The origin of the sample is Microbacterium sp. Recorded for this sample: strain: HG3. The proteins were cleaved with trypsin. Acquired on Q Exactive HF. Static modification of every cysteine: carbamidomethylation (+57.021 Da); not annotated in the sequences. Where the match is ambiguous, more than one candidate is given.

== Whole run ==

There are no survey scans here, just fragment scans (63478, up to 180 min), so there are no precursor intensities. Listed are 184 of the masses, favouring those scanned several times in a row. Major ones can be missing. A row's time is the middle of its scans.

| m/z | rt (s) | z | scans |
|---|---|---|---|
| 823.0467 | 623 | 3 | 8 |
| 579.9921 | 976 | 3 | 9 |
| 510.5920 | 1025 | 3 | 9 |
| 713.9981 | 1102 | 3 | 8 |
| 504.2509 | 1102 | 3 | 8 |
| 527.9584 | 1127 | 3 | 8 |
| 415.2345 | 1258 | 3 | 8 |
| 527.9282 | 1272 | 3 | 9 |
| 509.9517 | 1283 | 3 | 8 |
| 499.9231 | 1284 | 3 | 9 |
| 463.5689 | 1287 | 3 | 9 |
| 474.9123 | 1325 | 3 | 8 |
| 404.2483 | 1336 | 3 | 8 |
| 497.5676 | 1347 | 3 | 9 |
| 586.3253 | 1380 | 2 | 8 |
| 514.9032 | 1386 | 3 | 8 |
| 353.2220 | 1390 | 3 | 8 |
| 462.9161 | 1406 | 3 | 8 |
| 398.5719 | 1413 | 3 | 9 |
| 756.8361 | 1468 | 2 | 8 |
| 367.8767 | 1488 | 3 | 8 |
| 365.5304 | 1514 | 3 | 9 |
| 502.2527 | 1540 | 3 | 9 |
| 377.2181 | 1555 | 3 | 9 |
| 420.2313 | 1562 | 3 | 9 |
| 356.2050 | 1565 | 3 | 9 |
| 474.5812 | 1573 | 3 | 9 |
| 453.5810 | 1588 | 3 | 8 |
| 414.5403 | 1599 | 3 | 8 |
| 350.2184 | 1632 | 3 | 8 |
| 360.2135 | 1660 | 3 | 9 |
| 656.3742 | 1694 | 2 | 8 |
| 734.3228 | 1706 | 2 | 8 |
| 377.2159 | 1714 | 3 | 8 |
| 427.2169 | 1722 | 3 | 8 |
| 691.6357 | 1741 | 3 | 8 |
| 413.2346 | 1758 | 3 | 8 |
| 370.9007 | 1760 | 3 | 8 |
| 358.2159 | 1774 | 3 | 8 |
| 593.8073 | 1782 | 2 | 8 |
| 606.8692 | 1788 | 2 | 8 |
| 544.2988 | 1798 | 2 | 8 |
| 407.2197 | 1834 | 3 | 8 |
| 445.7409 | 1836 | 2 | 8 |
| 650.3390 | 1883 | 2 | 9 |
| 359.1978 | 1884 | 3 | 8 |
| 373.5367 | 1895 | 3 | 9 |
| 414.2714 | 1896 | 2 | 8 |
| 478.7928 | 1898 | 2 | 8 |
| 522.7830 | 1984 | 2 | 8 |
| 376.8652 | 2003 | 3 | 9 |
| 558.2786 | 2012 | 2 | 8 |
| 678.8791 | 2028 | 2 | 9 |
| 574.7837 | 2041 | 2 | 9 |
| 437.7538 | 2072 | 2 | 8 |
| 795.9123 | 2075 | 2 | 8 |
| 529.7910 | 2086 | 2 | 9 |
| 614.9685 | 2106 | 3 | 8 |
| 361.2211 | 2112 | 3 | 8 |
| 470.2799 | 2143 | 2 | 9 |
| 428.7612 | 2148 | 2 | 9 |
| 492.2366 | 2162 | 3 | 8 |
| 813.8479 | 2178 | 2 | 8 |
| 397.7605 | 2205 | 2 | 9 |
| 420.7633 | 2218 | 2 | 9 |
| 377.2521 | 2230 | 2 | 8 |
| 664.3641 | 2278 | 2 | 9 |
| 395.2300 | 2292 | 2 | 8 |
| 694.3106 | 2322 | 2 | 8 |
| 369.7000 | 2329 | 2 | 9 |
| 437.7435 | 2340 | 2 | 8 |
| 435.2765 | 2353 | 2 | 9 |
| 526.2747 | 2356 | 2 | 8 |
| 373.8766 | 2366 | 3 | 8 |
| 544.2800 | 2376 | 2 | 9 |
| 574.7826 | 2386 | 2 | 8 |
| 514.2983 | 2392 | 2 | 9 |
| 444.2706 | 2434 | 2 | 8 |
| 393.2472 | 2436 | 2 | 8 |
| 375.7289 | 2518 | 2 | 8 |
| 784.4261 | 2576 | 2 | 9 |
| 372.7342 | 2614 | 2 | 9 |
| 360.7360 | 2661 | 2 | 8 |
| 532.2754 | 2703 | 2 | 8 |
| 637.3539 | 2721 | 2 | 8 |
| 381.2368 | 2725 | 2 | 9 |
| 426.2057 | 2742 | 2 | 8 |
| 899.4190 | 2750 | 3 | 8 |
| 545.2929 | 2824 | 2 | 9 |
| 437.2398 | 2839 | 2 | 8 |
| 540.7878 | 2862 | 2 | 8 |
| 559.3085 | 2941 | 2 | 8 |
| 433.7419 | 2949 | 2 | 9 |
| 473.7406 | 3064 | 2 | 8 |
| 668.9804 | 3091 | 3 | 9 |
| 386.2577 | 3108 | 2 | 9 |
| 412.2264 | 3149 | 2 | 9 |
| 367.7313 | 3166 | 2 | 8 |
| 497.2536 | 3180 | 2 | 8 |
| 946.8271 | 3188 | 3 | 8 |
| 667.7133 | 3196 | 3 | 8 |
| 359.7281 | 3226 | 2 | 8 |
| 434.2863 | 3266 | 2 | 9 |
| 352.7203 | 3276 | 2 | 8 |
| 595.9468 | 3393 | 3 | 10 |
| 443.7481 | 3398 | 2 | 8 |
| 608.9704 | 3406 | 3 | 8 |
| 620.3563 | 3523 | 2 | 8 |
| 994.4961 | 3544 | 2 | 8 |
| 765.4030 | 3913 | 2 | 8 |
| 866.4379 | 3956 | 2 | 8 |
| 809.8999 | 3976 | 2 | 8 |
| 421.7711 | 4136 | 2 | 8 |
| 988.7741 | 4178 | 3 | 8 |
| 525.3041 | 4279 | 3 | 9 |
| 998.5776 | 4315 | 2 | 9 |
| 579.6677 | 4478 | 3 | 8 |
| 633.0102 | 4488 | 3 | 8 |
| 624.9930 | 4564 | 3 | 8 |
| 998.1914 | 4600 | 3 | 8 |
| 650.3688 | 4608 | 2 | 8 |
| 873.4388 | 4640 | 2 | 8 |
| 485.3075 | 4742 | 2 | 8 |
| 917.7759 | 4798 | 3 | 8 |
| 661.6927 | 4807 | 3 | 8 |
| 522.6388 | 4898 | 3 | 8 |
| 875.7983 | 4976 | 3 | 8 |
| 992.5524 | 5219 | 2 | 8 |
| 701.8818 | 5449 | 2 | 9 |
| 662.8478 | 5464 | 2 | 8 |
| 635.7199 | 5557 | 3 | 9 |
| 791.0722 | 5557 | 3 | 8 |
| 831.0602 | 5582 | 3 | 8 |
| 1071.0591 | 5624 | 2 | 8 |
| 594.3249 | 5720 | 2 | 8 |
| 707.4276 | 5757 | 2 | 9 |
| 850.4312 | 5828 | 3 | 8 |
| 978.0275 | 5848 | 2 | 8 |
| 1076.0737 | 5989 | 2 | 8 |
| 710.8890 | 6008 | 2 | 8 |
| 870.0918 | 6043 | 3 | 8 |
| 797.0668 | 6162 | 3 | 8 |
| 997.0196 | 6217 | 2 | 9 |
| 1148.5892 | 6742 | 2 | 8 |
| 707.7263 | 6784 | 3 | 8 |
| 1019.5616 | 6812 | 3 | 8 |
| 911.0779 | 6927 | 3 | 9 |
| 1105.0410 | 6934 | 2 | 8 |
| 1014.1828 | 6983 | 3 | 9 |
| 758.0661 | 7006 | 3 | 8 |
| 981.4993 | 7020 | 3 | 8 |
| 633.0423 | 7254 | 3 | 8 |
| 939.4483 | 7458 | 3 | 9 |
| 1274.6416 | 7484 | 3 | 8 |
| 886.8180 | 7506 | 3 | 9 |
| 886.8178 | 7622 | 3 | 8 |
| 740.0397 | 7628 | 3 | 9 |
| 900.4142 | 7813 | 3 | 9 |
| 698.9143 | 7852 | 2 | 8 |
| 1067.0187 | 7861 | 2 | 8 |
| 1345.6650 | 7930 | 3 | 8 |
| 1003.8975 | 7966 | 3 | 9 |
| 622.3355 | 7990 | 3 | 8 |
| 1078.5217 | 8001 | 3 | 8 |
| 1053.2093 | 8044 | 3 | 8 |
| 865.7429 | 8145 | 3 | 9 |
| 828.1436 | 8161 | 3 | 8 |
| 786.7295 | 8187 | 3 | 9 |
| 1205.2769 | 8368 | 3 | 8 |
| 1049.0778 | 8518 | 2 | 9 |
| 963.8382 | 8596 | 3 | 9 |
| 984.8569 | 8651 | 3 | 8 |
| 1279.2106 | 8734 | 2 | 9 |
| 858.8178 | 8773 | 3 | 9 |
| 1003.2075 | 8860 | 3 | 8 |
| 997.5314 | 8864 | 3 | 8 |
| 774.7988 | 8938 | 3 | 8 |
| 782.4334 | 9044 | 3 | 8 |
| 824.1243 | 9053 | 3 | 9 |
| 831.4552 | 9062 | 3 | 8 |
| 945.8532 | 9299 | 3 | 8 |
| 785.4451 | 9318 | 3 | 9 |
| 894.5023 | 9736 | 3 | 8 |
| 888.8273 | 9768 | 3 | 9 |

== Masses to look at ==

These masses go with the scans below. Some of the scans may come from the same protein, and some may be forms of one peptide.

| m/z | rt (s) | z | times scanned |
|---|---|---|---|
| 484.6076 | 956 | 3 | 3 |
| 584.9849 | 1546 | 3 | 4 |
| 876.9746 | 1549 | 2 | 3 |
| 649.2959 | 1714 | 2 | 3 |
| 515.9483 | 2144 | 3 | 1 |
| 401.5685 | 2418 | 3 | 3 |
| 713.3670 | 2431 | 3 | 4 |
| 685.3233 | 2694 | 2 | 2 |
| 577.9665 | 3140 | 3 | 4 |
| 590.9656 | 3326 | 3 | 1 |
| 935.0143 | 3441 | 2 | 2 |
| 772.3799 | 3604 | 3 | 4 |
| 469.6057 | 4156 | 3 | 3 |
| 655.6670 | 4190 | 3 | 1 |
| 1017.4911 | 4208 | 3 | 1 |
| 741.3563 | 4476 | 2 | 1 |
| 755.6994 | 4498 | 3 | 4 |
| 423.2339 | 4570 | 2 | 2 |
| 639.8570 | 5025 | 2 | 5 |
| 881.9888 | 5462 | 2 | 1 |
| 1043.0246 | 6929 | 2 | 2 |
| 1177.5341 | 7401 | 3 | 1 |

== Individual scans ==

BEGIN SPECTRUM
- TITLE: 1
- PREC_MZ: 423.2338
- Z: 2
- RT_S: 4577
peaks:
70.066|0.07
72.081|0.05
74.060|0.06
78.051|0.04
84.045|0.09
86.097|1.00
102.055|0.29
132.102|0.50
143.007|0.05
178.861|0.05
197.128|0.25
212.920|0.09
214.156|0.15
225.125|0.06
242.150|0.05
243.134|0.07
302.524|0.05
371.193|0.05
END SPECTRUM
Ions assigned: 132.102 -> y1 +I, 242.150 -> b2 +QI, 371.193 -> b3 +E, 243.134 -> y2-H2O, 225.125 -> b2-NH3, 214.156 -> a2, 74.060 -> immonium T, 84.045 -> immonium E-H2O, 86.097 -> immonium L/I, 102.055 -> immonium E
Possible sequences:
1. QIEITEI (prob. 95%)

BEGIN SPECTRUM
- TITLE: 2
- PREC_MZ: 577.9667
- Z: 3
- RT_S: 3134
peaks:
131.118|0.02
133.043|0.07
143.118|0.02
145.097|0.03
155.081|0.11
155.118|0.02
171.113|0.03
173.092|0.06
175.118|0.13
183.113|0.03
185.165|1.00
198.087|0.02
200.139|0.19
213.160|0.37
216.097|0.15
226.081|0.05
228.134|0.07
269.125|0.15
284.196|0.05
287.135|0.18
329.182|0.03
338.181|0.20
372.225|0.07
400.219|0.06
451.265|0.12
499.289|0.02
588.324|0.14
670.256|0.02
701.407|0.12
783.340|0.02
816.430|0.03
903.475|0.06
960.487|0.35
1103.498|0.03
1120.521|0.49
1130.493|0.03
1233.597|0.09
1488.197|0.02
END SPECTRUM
Ions assigned: 175.118 -> y1 +R, 338.181 -> y2 +Y, 451.265 -> y3 +I, 588.324 -> y4 +H, 701.407 -> y5 +L, 816.430 -> y6 +D, 960.487 -> y8 +GS, 1120.521 -> y9 +C, 1233.597 -> y10 +I, 213.160 -> b2 +IV, 284.196 -> b3 +A, 499.289 -> b5 +TN, 1103.498 -> y9-NH3, 185.165 -> a2, 143.118 -> internal-VA-CO, 145.097 -> internal-AT-CO, 155.081 -> internal-AT-H2O, 171.113 -> internal-VA, 173.092 -> internal-AT, 198.087 -> internal-TN-H2O, 200.139 -> internal-NI-CO, 216.097 -> internal-TN, 228.134 -> internal-NI, 269.125 -> internal-ATN-H2O, 287.135 -> internal-ATN, 329.182 -> internal-TNI, 400.219 -> internal-ATNI, 133.043 -> immonium C(cam)
Possible sequences:
1. IVATNICGSDLHIYR (prob. 99%)

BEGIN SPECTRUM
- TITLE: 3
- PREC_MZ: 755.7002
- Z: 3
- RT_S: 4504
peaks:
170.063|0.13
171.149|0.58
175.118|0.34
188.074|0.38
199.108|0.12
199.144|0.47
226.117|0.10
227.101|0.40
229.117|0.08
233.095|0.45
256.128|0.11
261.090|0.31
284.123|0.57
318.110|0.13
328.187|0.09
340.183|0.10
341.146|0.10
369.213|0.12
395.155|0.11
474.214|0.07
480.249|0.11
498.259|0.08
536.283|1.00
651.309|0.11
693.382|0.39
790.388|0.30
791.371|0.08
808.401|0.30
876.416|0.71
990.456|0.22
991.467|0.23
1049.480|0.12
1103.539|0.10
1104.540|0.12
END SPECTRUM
Ions assigned: 175.118 -> y1 +R, 536.283 -> y4 +PYT, 651.309 -> y5 +D, 876.416 -> y7 +PQ, 990.456 -> y8 +N, 1103.539 -> y9 +L, 199.144 -> b2 +VV, 328.187 -> b3 +E, 1049.480 -> b10, 171.149 -> a2, 226.117 -> internal-PQ, 229.117 -> internal-VE, 341.146 -> internal-PQD, 991.467 -> y8 M+1, 1104.540 -> y9 M+1
Possible sequences:
1. VVEYGTADDVILNPQDPYTR (prob. 90%)

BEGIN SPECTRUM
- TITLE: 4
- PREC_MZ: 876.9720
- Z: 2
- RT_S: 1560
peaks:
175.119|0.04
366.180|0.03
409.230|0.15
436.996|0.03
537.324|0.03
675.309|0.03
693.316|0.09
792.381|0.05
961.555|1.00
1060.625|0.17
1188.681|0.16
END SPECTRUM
Ions assigned: 175.119 -> y1 +R, 409.230 -> y3 +PH, 537.324 -> y4 +K, 961.555 -> y8, 1060.625 -> y9 +V, 1188.681 -> y10 +Q, 693.316 -> b7, 792.381 -> b8 +V, 675.309 -> b7-H2O
Possible sequences:
1. VGGSTYQVPVEVKPHR (prob. 90%)

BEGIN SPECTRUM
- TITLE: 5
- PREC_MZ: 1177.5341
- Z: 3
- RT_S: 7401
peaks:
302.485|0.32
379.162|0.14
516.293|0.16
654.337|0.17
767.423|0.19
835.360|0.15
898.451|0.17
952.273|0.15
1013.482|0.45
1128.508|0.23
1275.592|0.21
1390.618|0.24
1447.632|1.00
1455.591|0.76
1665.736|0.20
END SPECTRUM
Ions assigned: 654.337 -> y6, 767.423 -> y7 +L, 898.451 -> y8 +M, 1013.482 -> y9 +D, 1128.508 -> y10 +D, 1275.592 -> y11 +F, 1390.618 -> y12 +D, 1447.632 -> y13 +G, 1455.591 -> b13, 1665.736 -> b15 +PL
Possible sequences:
1. DAGYDVADYRDVDPLFGTLGDFDDMLEAAHAR (prob. 90%)

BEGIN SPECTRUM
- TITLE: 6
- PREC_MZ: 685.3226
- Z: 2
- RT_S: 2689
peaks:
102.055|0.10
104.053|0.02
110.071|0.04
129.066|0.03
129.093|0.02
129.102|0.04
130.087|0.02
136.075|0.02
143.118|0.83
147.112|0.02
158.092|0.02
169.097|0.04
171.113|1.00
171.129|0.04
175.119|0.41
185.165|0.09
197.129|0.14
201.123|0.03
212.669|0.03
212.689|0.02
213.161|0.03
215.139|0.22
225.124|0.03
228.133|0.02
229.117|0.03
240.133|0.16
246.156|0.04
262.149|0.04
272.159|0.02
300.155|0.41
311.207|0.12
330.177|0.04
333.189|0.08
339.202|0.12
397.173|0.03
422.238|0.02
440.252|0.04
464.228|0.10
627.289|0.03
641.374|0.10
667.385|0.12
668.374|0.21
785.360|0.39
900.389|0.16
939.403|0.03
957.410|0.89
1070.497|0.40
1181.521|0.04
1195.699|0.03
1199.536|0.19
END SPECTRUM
Ions assigned: 175.119 -> y1 +R, 262.149 -> y2 +S, 333.189 -> y3 +A, 464.228 -> y4 +M, 627.289 -> y5 +Y, 785.360 -> y7 +TG, 900.389 -> y8 +D, 957.410 -> y9 +G, 1070.497 -> y10 +I, 1199.536 -> y11 +E, 171.113 -> b2 +AV, 300.155 -> b3 +E, 158.092 -> y1-NH3, 939.403 -> y9-H2O, 1181.521 -> y11-H2O, 143.118 -> a2, 272.159 -> a3, 201.123 -> internal-VE-CO, 229.117 -> internal-VE, 102.055 -> immonium E, 104.053 -> immonium M, 136.075 -> immonium Y
Possible sequences:
1. AVEIGDTGYMASR (prob. 99%)

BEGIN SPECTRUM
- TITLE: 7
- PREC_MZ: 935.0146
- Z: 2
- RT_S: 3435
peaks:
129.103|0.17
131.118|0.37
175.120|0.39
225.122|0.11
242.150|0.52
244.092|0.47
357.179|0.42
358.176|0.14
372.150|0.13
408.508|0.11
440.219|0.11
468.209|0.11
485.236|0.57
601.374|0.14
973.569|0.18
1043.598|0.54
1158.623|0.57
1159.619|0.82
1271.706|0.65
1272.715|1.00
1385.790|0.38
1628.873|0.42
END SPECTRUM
Ions assigned: 175.120 -> y1 +R, 601.374 -> y6, 1043.598 -> y11, 1158.623 -> y12 +D, 1271.706 -> y13 +L, 242.150 -> b2 +LQ, 485.236 -> b4 +NE, 225.122 -> b2-NH3, 468.209 -> b4-NH3, 244.092 -> internal-NE, 357.179 -> internal-NEI, 372.150 -> internal-QNE, 1272.715 -> y13 M+1
Possible sequences:
1. LQNEILDASNGLGAAVKR (prob. 90%)

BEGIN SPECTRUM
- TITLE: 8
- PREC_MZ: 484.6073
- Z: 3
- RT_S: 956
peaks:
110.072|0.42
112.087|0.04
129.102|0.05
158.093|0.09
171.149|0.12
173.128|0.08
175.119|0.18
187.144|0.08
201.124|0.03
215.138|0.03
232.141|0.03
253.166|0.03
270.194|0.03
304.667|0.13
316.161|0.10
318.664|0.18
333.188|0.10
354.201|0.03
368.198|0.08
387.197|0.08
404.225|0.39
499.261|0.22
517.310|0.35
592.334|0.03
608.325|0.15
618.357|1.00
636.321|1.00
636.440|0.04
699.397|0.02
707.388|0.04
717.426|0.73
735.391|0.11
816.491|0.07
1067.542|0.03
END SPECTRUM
Ions assigned: 175.119 -> y1 +R, 232.141 -> y2 +G, 333.188 -> y3 +T, 404.225 -> y4 +A, 517.310 -> y5 +I, 618.357 -> y6 +T, 717.426 -> y7 +V, 816.491 -> y8 +V, 270.194 -> b2 +LR, 499.261 -> b5 +DGG, 636.321 -> b6 +H, 318.664 -> b6^2+, 735.391 -> b7 +V, 368.198 -> b7^2+, 158.093 -> y1-NH3, 316.161 -> y3-NH3, 387.197 -> y4-NH3, 253.166 -> b2-NH3, 608.325 -> a6, 173.128 -> internal-VT-CO, 187.144 -> internal-TI-CO, 201.124 -> internal-VT, 215.138 -> internal-TI, 110.072 -> immonium H, 112.087 -> immonium R-NH3
Possible sequences:
1. LRDGGHVVTIATGR (prob. 99%)

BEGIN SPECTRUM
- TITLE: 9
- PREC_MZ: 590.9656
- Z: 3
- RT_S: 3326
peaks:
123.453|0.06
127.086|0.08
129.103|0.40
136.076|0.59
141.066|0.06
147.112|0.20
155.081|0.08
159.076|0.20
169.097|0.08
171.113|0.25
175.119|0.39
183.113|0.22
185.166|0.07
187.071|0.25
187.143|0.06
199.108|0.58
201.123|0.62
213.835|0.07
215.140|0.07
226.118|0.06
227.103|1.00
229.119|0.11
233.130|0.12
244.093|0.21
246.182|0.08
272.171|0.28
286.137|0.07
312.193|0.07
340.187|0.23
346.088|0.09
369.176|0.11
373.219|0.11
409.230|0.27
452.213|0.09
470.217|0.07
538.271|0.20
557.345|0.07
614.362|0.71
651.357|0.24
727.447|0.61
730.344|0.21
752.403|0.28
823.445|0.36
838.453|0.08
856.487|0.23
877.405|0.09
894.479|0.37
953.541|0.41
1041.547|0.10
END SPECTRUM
Ions assigned: 175.119 -> y1 +R, 272.171 -> y2 +P, 409.230 -> y3 +H, 538.271 -> y4 +E, 651.357 -> y5 +L, 752.403 -> y6 +T, 823.445 -> y7 +A, 894.479 -> y8 +A, 1041.547 -> y9 +F, 199.108 -> b2 +TP, 730.344 -> b7, 877.405 -> b8 +F, 452.213 -> b5-H2O, 171.113 -> a2, 369.176 -> internal-PAAE, 136.076 -> immonium Y
Possible sequences:
1. TPAAEPYFAATLEHPR (prob. 99%)

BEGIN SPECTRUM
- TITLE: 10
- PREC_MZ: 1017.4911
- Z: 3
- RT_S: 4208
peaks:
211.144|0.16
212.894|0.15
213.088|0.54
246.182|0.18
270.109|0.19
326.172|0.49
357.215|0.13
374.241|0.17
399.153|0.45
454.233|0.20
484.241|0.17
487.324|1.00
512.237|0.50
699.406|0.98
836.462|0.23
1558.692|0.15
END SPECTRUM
Ions assigned: 246.182 -> y2 +VK, 374.241 -> y3 +Q, 487.324 -> y4 +I, 699.406 -> y6 +PD, 836.462 -> y7 +H, 211.144 -> b2 +LP, 326.172 -> b3 +D, 512.237 -> b5 +GE, 1558.692 -> b15, 357.215 -> y3-NH3, 484.241 -> a5, 213.088 -> internal-PD, 270.109 -> internal-PDG, 399.153 -> internal-PDGE, 454.233 -> internal-PDIQ
Possible sequences:
1. LPDGEGM(+15.99)TPTSEIVDRWNAEHPDIQVK (prob. 90%)

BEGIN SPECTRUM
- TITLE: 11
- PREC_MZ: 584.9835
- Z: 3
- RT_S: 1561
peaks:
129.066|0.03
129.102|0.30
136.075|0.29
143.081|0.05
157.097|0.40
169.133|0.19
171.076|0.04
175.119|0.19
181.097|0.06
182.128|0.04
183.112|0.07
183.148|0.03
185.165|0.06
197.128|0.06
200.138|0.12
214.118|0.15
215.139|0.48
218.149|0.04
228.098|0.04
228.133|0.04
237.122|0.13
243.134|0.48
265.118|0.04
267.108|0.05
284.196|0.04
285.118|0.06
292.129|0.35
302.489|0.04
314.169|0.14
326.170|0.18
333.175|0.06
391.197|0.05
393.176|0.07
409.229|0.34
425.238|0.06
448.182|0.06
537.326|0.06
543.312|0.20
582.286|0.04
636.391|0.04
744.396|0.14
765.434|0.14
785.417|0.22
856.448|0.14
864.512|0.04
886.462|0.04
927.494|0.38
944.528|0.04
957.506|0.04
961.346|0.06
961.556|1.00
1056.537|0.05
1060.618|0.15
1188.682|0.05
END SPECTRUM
The same neutral mass as scan 4, in a different charge state and at about the same time. The peaks in common include scan 4's y1, y3, y4, y8, y9 and y10.
Ions assigned: 175.119 -> y1 +R, 409.229 -> y3 +PH, 537.326 -> y4 +K, 636.391 -> y5 +V, 765.434 -> y6 +E, 864.512 -> y7 +V, 961.556 -> y8 +P, 1060.618 -> y9 +V, 1188.682 -> y10 +Q, 157.097 -> b2 +VG, 214.118 -> b3 +G, 944.528 -> y8-NH3, 129.102 -> a2, 169.133 -> internal-VP-CO, 197.128 -> internal-VP, 200.138 -> internal-QV-CO, 228.133 -> internal-QV, 237.122 -> internal-TY-CO, 265.118 -> internal-TY, 292.129 -> internal-YQ, 326.170 -> internal-PVE, 391.197 -> internal-YQV, 393.176 -> internal-TYQ, 425.238 -> internal-VPVE, 136.075 -> immonium Y
Possible sequences:
1. VGGSTYQVPVEVKPHR (prob. 99%)

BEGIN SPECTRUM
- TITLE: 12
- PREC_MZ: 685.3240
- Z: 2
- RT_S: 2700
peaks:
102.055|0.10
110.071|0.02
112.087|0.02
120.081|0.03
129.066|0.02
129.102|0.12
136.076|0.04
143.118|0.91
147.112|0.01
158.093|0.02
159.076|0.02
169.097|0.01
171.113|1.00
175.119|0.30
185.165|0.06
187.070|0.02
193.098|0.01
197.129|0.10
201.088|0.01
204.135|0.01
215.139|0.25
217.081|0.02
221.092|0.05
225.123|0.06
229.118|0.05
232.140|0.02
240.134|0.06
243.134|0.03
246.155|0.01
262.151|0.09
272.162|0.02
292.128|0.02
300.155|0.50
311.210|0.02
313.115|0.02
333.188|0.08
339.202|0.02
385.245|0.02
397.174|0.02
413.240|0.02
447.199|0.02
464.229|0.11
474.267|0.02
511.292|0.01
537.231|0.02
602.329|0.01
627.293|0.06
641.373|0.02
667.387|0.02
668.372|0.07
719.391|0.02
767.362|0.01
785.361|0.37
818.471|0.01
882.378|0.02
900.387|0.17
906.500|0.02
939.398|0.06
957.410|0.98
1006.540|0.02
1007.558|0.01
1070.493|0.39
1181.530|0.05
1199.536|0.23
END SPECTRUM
Same precursor as scan 6 and at about the same time. Recurring here: that scan's y3, y4, y5, y7, y8, y9, y10 and y11.
Ions assigned: 175.119 -> y1 +R, 262.151 -> y2 +S, 333.188 -> y3 +A, 464.229 -> y4 +M, 627.293 -> y5 +Y, 785.361 -> y7 +TG, 900.387 -> y8 +D, 957.410 -> y9 +G, 1070.493 -> y10 +I, 1199.536 -> y11 +E, 171.113 -> b2 +AV, 300.155 -> b3 +E, 413.240 -> b4 +I, 158.093 -> y1-NH3, 447.199 -> y4-NH3, 882.378 -> y8-H2O, 939.398 -> y9-H2O, 1181.530 -> y11-H2O, 143.118 -> a2, 272.162 -> a3, 385.245 -> a4, 159.076 -> internal-TG, 193.098 -> internal-GY-CO, 215.139 -> internal-EI-CO, 217.081 -> internal-DT, 221.092 -> internal-GY, 225.123 -> internal-EI-H2O, 229.118 -> internal-VE, 243.134 -> internal-EI, 102.055 -> immonium E, 112.087 -> immonium R-NH3, 136.076 -> immonium Y
Possible sequences:
1. AVEIGDTGYMASR (prob. 99%)

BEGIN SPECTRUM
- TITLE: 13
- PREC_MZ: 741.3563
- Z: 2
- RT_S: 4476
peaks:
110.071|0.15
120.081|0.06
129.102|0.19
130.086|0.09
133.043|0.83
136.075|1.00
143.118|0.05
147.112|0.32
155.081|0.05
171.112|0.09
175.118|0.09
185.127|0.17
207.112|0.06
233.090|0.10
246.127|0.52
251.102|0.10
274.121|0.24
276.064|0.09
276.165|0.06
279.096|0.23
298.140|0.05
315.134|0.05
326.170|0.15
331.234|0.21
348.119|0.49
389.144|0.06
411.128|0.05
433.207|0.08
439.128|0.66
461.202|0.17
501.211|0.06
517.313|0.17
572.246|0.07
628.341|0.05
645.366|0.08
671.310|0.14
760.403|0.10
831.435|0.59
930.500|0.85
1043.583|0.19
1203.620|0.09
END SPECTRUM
Ions assigned: 147.112 -> y1 +K, 331.234 -> y3 +AL, 517.313 -> y4 +W, 645.366 -> y5 +Q, 760.403 -> y6 +D, 831.435 -> y7 +A, 930.500 -> y8 +V, 1043.583 -> y9 +I, 1203.620 -> y10 +C, 279.096 -> b2 +YD, 439.128 -> b3 +C, 129.102 -> y1-H2O, 130.086 -> y1-NH3, 628.341 -> y5-NH3, 251.102 -> a2, 411.128 -> a3, 143.118 -> internal-VA-CO, 171.112 -> internal-VA, 185.127 -> internal-AL, 246.127 -> internal-CI-CO, 274.121 -> internal-CI, 276.064 -> internal-DC, 501.211 -> internal-ADQW, 133.043 -> immonium C(cam), 136.075 -> immonium Y
Possible sequences:
1. YDCIVADQWALK (prob. 99%)

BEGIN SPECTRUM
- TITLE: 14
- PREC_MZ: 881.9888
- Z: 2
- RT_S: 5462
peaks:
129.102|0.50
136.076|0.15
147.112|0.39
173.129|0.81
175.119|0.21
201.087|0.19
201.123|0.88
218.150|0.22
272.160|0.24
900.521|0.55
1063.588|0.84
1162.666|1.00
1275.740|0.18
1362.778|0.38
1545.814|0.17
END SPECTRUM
Ions assigned: 147.112 -> y1 +K, 218.150 -> y2 +A, 900.521 -> y9, 1063.588 -> y10 +Y, 1162.666 -> y11 +V, 1275.740 -> y12 +I, 1362.778 -> y13 +S, 201.123 -> b2 +SL, 272.160 -> b3 +A, 1545.814 -> b15, 129.102 -> y1-H2O, 173.129 -> a2, 201.087 -> internal-AE, 136.076 -> immonium Y
Possible sequences:
1. SLAESIVYGALRGVEAK (prob. 50%)
2. SIAESIVYGALRGVEAK (prob. 50%)
Mass alone cannot separate the I and L versions.

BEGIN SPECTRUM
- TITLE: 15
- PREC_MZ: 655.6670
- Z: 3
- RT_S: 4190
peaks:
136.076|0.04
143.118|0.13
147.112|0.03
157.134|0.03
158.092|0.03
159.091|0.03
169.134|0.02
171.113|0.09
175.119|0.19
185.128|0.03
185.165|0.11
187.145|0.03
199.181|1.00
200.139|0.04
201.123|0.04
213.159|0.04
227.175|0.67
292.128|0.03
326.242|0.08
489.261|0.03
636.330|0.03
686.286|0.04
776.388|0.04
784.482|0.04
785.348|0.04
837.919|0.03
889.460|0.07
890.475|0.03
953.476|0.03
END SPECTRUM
Ions assigned: 175.119 -> y1 +R, 489.261 -> y4 +GWA, 636.330 -> y5 +F, 953.476 -> y8 +IGM(+15.99), 227.175 -> b2 +IL, 326.242 -> b3 +V, 158.092 -> y1-NH3, 776.388 -> y7-CH4SO, 199.181 -> a2, 143.118 -> internal-VA-CO, 171.113 -> internal-VA, 185.165 -> internal-LV-CO, 213.159 -> internal-LV, 159.091 -> immonium W
Possible sequences:
1. ILVAGDGRNDIGM(+15.99)FGWAR isolated at M+1 (prob. 80%)

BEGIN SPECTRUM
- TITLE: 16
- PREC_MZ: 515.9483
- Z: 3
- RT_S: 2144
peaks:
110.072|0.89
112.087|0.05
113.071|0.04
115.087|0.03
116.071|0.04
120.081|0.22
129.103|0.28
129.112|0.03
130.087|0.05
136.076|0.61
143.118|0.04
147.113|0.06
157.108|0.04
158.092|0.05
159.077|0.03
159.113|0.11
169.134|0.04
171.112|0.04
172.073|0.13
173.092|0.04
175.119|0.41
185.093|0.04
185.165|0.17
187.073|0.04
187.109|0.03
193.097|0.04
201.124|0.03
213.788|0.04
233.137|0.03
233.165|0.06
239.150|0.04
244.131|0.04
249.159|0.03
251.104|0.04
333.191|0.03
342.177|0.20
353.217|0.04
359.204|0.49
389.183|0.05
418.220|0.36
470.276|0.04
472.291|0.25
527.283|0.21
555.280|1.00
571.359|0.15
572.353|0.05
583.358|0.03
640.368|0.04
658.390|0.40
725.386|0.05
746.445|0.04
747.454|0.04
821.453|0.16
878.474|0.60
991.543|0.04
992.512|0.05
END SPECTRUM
Ions assigned: 175.119 -> y1 +R, 359.204 -> y3 +PS, 472.291 -> y4 +I, 571.359 -> y5 +V, 658.390 -> y6 +S, 821.453 -> y7 +Y, 878.474 -> y8 +G, 418.220 -> b4, 555.280 -> b5 +H, 725.386 -> b7 +IG, 157.108 -> y1-H2O, 158.092 -> y1-NH3, 342.177 -> y3-NH3, 129.112 -> a1, 527.283 -> a5, 143.118 -> internal-IG-CO, 159.113 -> internal-SV-CO, 171.112 -> internal-IG, 185.093 -> internal-PS, 187.109 -> internal-SV, 251.104 -> internal-YS, 110.072 -> immonium H, 112.087 -> immonium R-NH3, 120.081 -> immonium F, 136.076 -> immonium Y
Possible sequences:
1. RFGGHIGYSVIPSR (prob. 99%)

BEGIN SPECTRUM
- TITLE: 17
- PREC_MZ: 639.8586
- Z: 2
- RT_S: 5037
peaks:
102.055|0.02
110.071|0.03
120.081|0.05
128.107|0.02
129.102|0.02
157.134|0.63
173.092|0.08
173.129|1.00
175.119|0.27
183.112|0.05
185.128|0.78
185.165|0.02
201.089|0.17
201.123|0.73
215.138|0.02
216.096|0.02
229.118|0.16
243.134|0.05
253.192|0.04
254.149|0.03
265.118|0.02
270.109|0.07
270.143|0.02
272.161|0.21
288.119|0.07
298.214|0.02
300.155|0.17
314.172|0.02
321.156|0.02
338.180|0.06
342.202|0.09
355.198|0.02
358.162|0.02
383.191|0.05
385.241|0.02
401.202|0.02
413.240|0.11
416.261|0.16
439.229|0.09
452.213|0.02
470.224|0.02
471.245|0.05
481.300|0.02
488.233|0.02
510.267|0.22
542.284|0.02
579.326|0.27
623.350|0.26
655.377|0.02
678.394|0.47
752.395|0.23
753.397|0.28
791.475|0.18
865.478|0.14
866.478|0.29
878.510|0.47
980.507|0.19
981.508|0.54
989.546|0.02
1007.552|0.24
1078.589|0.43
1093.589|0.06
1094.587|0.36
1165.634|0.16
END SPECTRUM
Ions assigned: 175.119 -> y1 +R, 416.261 -> y4 +GAL, 579.326 -> y5 +Y, 678.394 -> y6 +V, 791.475 -> y7 +I, 878.510 -> y8 +S, 1007.552 -> y9 +E, 1078.589 -> y10 +A, 201.123 -> b2 +SL, 272.161 -> b3 +A, 401.202 -> b4 +E, 488.233 -> b5 +S, 989.546 -> y9-H2O, 183.112 -> b2-H2O, 254.149 -> b3-H2O, 383.191 -> b4-H2O, 470.224 -> b5-H2O, 173.129 -> a2, 157.134 -> internal-LA-CO, 185.128 -> internal-LA, 270.109 -> internal-AES-H2O, 288.119 -> internal-AES, 314.172 -> internal-LAE, 102.055 -> immonium E
Possible sequences:
1. SLAESIVYGALR (prob. 50%)
2. SIAESIVYGALR (prob. 50%)
Mass alone cannot separate the I and L versions.

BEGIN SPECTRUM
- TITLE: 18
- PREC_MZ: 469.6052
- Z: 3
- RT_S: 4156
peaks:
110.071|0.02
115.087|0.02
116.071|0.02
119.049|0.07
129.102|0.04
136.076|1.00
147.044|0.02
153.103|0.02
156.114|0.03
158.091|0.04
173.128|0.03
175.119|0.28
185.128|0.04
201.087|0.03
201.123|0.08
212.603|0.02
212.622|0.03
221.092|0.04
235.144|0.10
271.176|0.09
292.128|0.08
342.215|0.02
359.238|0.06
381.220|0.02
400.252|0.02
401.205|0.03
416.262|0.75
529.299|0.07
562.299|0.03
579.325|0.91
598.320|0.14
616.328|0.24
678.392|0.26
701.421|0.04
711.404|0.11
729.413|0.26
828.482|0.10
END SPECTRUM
Ions assigned: 175.119 -> y1 +R, 359.238 -> y3 +AL, 416.262 -> y4 +G, 579.325 -> y5 +Y, 678.392 -> y6 +V, 400.252 -> b4, 529.299 -> b5 +E, 616.328 -> b6 +S, 729.413 -> b7 +I, 828.482 -> b8 +V, 158.091 -> y1-NH3, 271.176 -> y2-NH3, 342.215 -> y3-NH3, 562.299 -> y5-NH3, 598.320 -> b6-H2O, 711.404 -> b7-H2O, 701.421 -> a7, 173.128 -> internal-SL-CO, 185.128 -> internal-LA, 201.087 -> internal-AE, 201.123 -> internal-SL, 221.092 -> internal-YG, 292.128 -> internal-YGA, 401.205 -> internal-SLAE, 136.076 -> immonium Y
Possible sequences:
1. KSLAESIVYGALR (prob. 50%)
2. KSIAESIVYGALR (prob. 50%)
Mass alone cannot separate the I and L versions.

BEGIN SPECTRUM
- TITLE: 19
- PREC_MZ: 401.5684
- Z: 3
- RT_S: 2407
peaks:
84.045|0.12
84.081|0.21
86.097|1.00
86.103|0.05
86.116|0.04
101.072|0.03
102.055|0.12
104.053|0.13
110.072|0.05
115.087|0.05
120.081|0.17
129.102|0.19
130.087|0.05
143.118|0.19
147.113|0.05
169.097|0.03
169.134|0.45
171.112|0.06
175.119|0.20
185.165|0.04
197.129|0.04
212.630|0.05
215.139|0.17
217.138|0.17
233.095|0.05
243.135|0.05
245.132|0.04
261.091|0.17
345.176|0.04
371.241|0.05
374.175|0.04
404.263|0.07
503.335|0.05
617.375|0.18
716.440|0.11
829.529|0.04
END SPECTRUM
Ions assigned: 147.113 -> y1 +K, 404.263 -> y3 +TR, 503.335 -> y4 +V, 617.375 -> y5 +N, 716.440 -> y6 +V, 829.529 -> y7 +L, 245.132 -> b2 +LM, 374.175 -> b3 +E, 129.102 -> y1-H2O, 130.087 -> y1-NH3, 217.138 -> a2, 215.139 -> internal-EL-CO, 233.095 -> internal-ME-CO, 243.135 -> internal-EL, 261.091 -> internal-ME, 84.045 -> immonium E-H2O, 84.081 -> immonium K-NH3, 86.097 -> immonium L/I, 102.055 -> immonium E, 104.053 -> immonium M
Possible sequences:
1. LMELVNVTRK (prob. 99%)

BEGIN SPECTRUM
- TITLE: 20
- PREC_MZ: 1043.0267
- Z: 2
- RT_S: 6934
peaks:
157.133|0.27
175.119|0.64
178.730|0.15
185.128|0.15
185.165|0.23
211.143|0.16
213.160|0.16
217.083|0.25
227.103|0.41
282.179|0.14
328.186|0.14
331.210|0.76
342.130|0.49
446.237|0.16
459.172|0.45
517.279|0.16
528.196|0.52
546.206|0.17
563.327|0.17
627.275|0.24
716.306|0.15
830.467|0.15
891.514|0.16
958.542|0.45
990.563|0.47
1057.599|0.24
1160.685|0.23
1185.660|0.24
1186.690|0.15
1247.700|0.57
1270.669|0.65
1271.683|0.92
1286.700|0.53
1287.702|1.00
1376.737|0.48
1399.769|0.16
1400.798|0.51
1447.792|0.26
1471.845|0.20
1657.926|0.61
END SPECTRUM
Ions assigned: 175.119 -> y1 +R, 331.210 -> y3 +GV, 446.237 -> y4 +D, 517.279 -> y5 +A, 830.467 -> y8 +TLV, 958.542 -> y9 +Q, 1057.599 -> y10 +V, 1185.660 -> y11 +Q, 1286.700 -> y12 +T, 1399.769 -> y13 +L, 342.130 -> internal-PED
Possible sequences:
1. DASPEDALTQVQTLVADGVR (prob. 99%)
Apparently also in the isolation window: VIDTPLAESGIVGTAVGLAFR [z=2] - 213.160 -> b2, 328.186 -> b3, 563.327 -> y5, 1160.685 -> y12, 1447.792 -> y15, 1657.926 -> y17

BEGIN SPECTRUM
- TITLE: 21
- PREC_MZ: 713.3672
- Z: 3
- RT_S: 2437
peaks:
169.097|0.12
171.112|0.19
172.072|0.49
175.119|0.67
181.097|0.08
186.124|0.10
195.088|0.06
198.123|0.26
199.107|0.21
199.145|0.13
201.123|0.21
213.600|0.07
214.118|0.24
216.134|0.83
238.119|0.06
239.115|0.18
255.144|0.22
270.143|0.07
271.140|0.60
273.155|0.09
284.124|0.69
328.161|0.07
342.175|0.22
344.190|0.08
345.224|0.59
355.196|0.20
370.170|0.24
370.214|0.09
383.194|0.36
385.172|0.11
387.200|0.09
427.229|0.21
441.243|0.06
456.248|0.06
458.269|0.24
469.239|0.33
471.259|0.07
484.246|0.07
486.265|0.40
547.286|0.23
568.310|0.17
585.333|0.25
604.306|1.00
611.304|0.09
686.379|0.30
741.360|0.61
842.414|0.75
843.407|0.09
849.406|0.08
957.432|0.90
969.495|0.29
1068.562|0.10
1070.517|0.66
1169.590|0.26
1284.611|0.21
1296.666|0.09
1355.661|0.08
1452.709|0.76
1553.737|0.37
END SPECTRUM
Ions assigned: 175.119 -> y1 +R, 345.224 -> y3 +AV, 547.286 -> y5 +SD, 604.306 -> y6 +G, 741.360 -> y7 +H, 842.414 -> y8 +T, 957.432 -> y9 +D, 1070.517 -> y10 +L, 1169.590 -> y11 +V, 1284.611 -> y12 +D, 1355.661 -> y13 +A, 1452.709 -> y14 +P, 1553.737 -> y15 +T, 216.134 -> b2 +SK, 273.155 -> b3 +G, 387.200 -> b4 +N, 486.265 -> b5 +V, 585.333 -> b6 +V, 686.379 -> b7 +T, 969.495 -> b10 +PAD, 1068.562 -> b11 +V, 1296.666 -> b13 +LD, 198.123 -> b2-H2O, 199.107 -> b2-NH3, 255.144 -> b3-H2O, 370.170 -> b4-NH3, 469.239 -> b5-NH3, 568.310 -> b6-NH3, 458.269 -> a5, 169.097 -> internal-PA, 171.112 -> internal-AV, 172.072 -> internal-GN, 186.124 -> internal-KG, 195.088 -> internal-HG, 199.145 -> internal-VV, 201.123 -> internal-VT, 214.118 -> internal-NV, 239.115 -> internal-TH, 270.143 -> internal-TPA, 271.140 -> internal-GNV, 284.124 -> internal-PAD, 383.194 -> internal-PADV, 385.172 -> internal-TPAD, 611.304 -> internal-PADVLD
Possible sequences:
1. SKGNVVTPADVLDTHGSDAVR (prob. 99%)

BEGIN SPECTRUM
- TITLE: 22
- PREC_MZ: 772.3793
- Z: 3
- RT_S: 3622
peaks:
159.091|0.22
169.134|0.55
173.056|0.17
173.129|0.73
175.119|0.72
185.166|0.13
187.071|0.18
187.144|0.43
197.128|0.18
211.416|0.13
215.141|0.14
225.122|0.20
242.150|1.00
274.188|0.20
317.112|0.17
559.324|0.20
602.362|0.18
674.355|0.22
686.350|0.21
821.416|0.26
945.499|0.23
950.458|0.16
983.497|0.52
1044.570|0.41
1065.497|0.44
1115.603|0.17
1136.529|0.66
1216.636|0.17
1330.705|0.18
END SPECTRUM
Ions assigned: 175.119 -> y1 +R, 559.324 -> y5, 674.355 -> y6 +D, 821.416 -> y7 +F, 950.458 -> y8 +E, 1065.497 -> y9 +D, 1136.529 -> y10 +A, 242.150 -> b2 +LQ, 983.497 -> b9, 225.122 -> b2-NH3, 169.134 -> internal-PV-CO, 187.071 -> internal-GE, 197.128 -> internal-PV
Possible sequences:
1. LQAAERGEQPVADEFDEALAR (prob. 90%)

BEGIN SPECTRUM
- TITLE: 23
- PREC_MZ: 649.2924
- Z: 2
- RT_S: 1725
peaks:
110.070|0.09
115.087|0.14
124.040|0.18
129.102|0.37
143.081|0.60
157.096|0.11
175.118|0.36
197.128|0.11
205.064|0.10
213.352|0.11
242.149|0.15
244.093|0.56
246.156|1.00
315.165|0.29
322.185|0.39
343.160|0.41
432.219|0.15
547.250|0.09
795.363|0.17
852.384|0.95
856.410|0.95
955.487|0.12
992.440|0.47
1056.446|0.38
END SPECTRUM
Ions assigned: 175.118 -> y1 +R, 246.156 -> y2 +A, 432.219 -> y4 +AD, 547.250 -> y5 +D, 795.363 -> y7 +FT, 852.384 -> y8 +G, 1056.446 -> y10 +GM(+15.99), 143.081 -> b2 +AA, 242.149 -> b3 +V, 992.440 -> y10-CH4SO, 115.087 -> a2, 129.102 -> internal-VG-CO, 157.096 -> internal-VG, 205.064 -> internal-GM(+15.99)
Possible sequences:
1. AAVGM(+15.99)GFTDADAR (prob. 90%)

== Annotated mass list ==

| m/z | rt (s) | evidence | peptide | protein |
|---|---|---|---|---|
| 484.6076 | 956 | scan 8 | LRDGGHVVTIATGR | Haloacid dehalogenase (A0A4Y4BAM7) |
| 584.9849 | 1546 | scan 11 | VGGSTYQVPVEVKPHR | rpsG |
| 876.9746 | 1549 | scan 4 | VGGSTYQVPVEVKPHR | rpsG |
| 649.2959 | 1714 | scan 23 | AAVGM(+15.99)GFTDADAR | - |
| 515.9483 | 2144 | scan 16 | RFGGHIGYSVIPSR | - |
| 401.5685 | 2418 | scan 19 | LMELVNVTRK | - |
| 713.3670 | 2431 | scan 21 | SKGNVVTPADVLDTHGSDAVR | - |
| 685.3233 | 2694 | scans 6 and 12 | AVEIGDTGYMASR | - |
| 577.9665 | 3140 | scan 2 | IVATNICGSDLHIYR | - |
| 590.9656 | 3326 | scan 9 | TPAAEPYFAATLEHPR | - |
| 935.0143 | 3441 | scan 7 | LQNEILDASNGLGAAVKR | rpsG |
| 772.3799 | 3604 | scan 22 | LQAAERGEQPVADEFDEALAR | - |
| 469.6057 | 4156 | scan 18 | KSLAESIVYGALR (I or L uncertain) | rpsG |
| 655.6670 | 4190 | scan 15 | ILVAGDGRNDIGM(+15.99)FGWAR isolated at M+1 (uncertain) | Haloacid dehalogenase (A0A4Y4BAM7), if the peptide is right |
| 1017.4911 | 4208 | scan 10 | LPDGEGM(+15.99)TPTSEIVDRWNAEHPDIQVK | - |
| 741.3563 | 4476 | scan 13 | YDCIVADQWALK | - |
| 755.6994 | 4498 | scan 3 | VVEYGTADDVILNPQDPYTR | - |
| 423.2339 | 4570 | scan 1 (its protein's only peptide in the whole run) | QIEITEI | Type VII secretion protein EccC (A0A4Y3QJZ8) (rests on one peptide) |
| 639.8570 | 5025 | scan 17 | SLAESIVYGALR (I or L uncertain) | rpsG |
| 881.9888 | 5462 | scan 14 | SLAESIVYGALRGVEAK (I or L uncertain) | rpsG |
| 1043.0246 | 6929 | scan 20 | DASPEDALTQVQTLVADGVR | - |
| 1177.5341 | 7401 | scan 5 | DAGYDVADYRDVDPLFGTLGDFDDMLEAAHAR | - |

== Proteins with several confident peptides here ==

- Scans 4, 7, 11, 14, 17 and 18: 5 peptides of 30S ribosomal protein S7 (rpsG, A0ACD4B4C4, Microbacterium maritypicum). These scans cover residues 36-53, 80-95 and 120-137 of its 156 residues.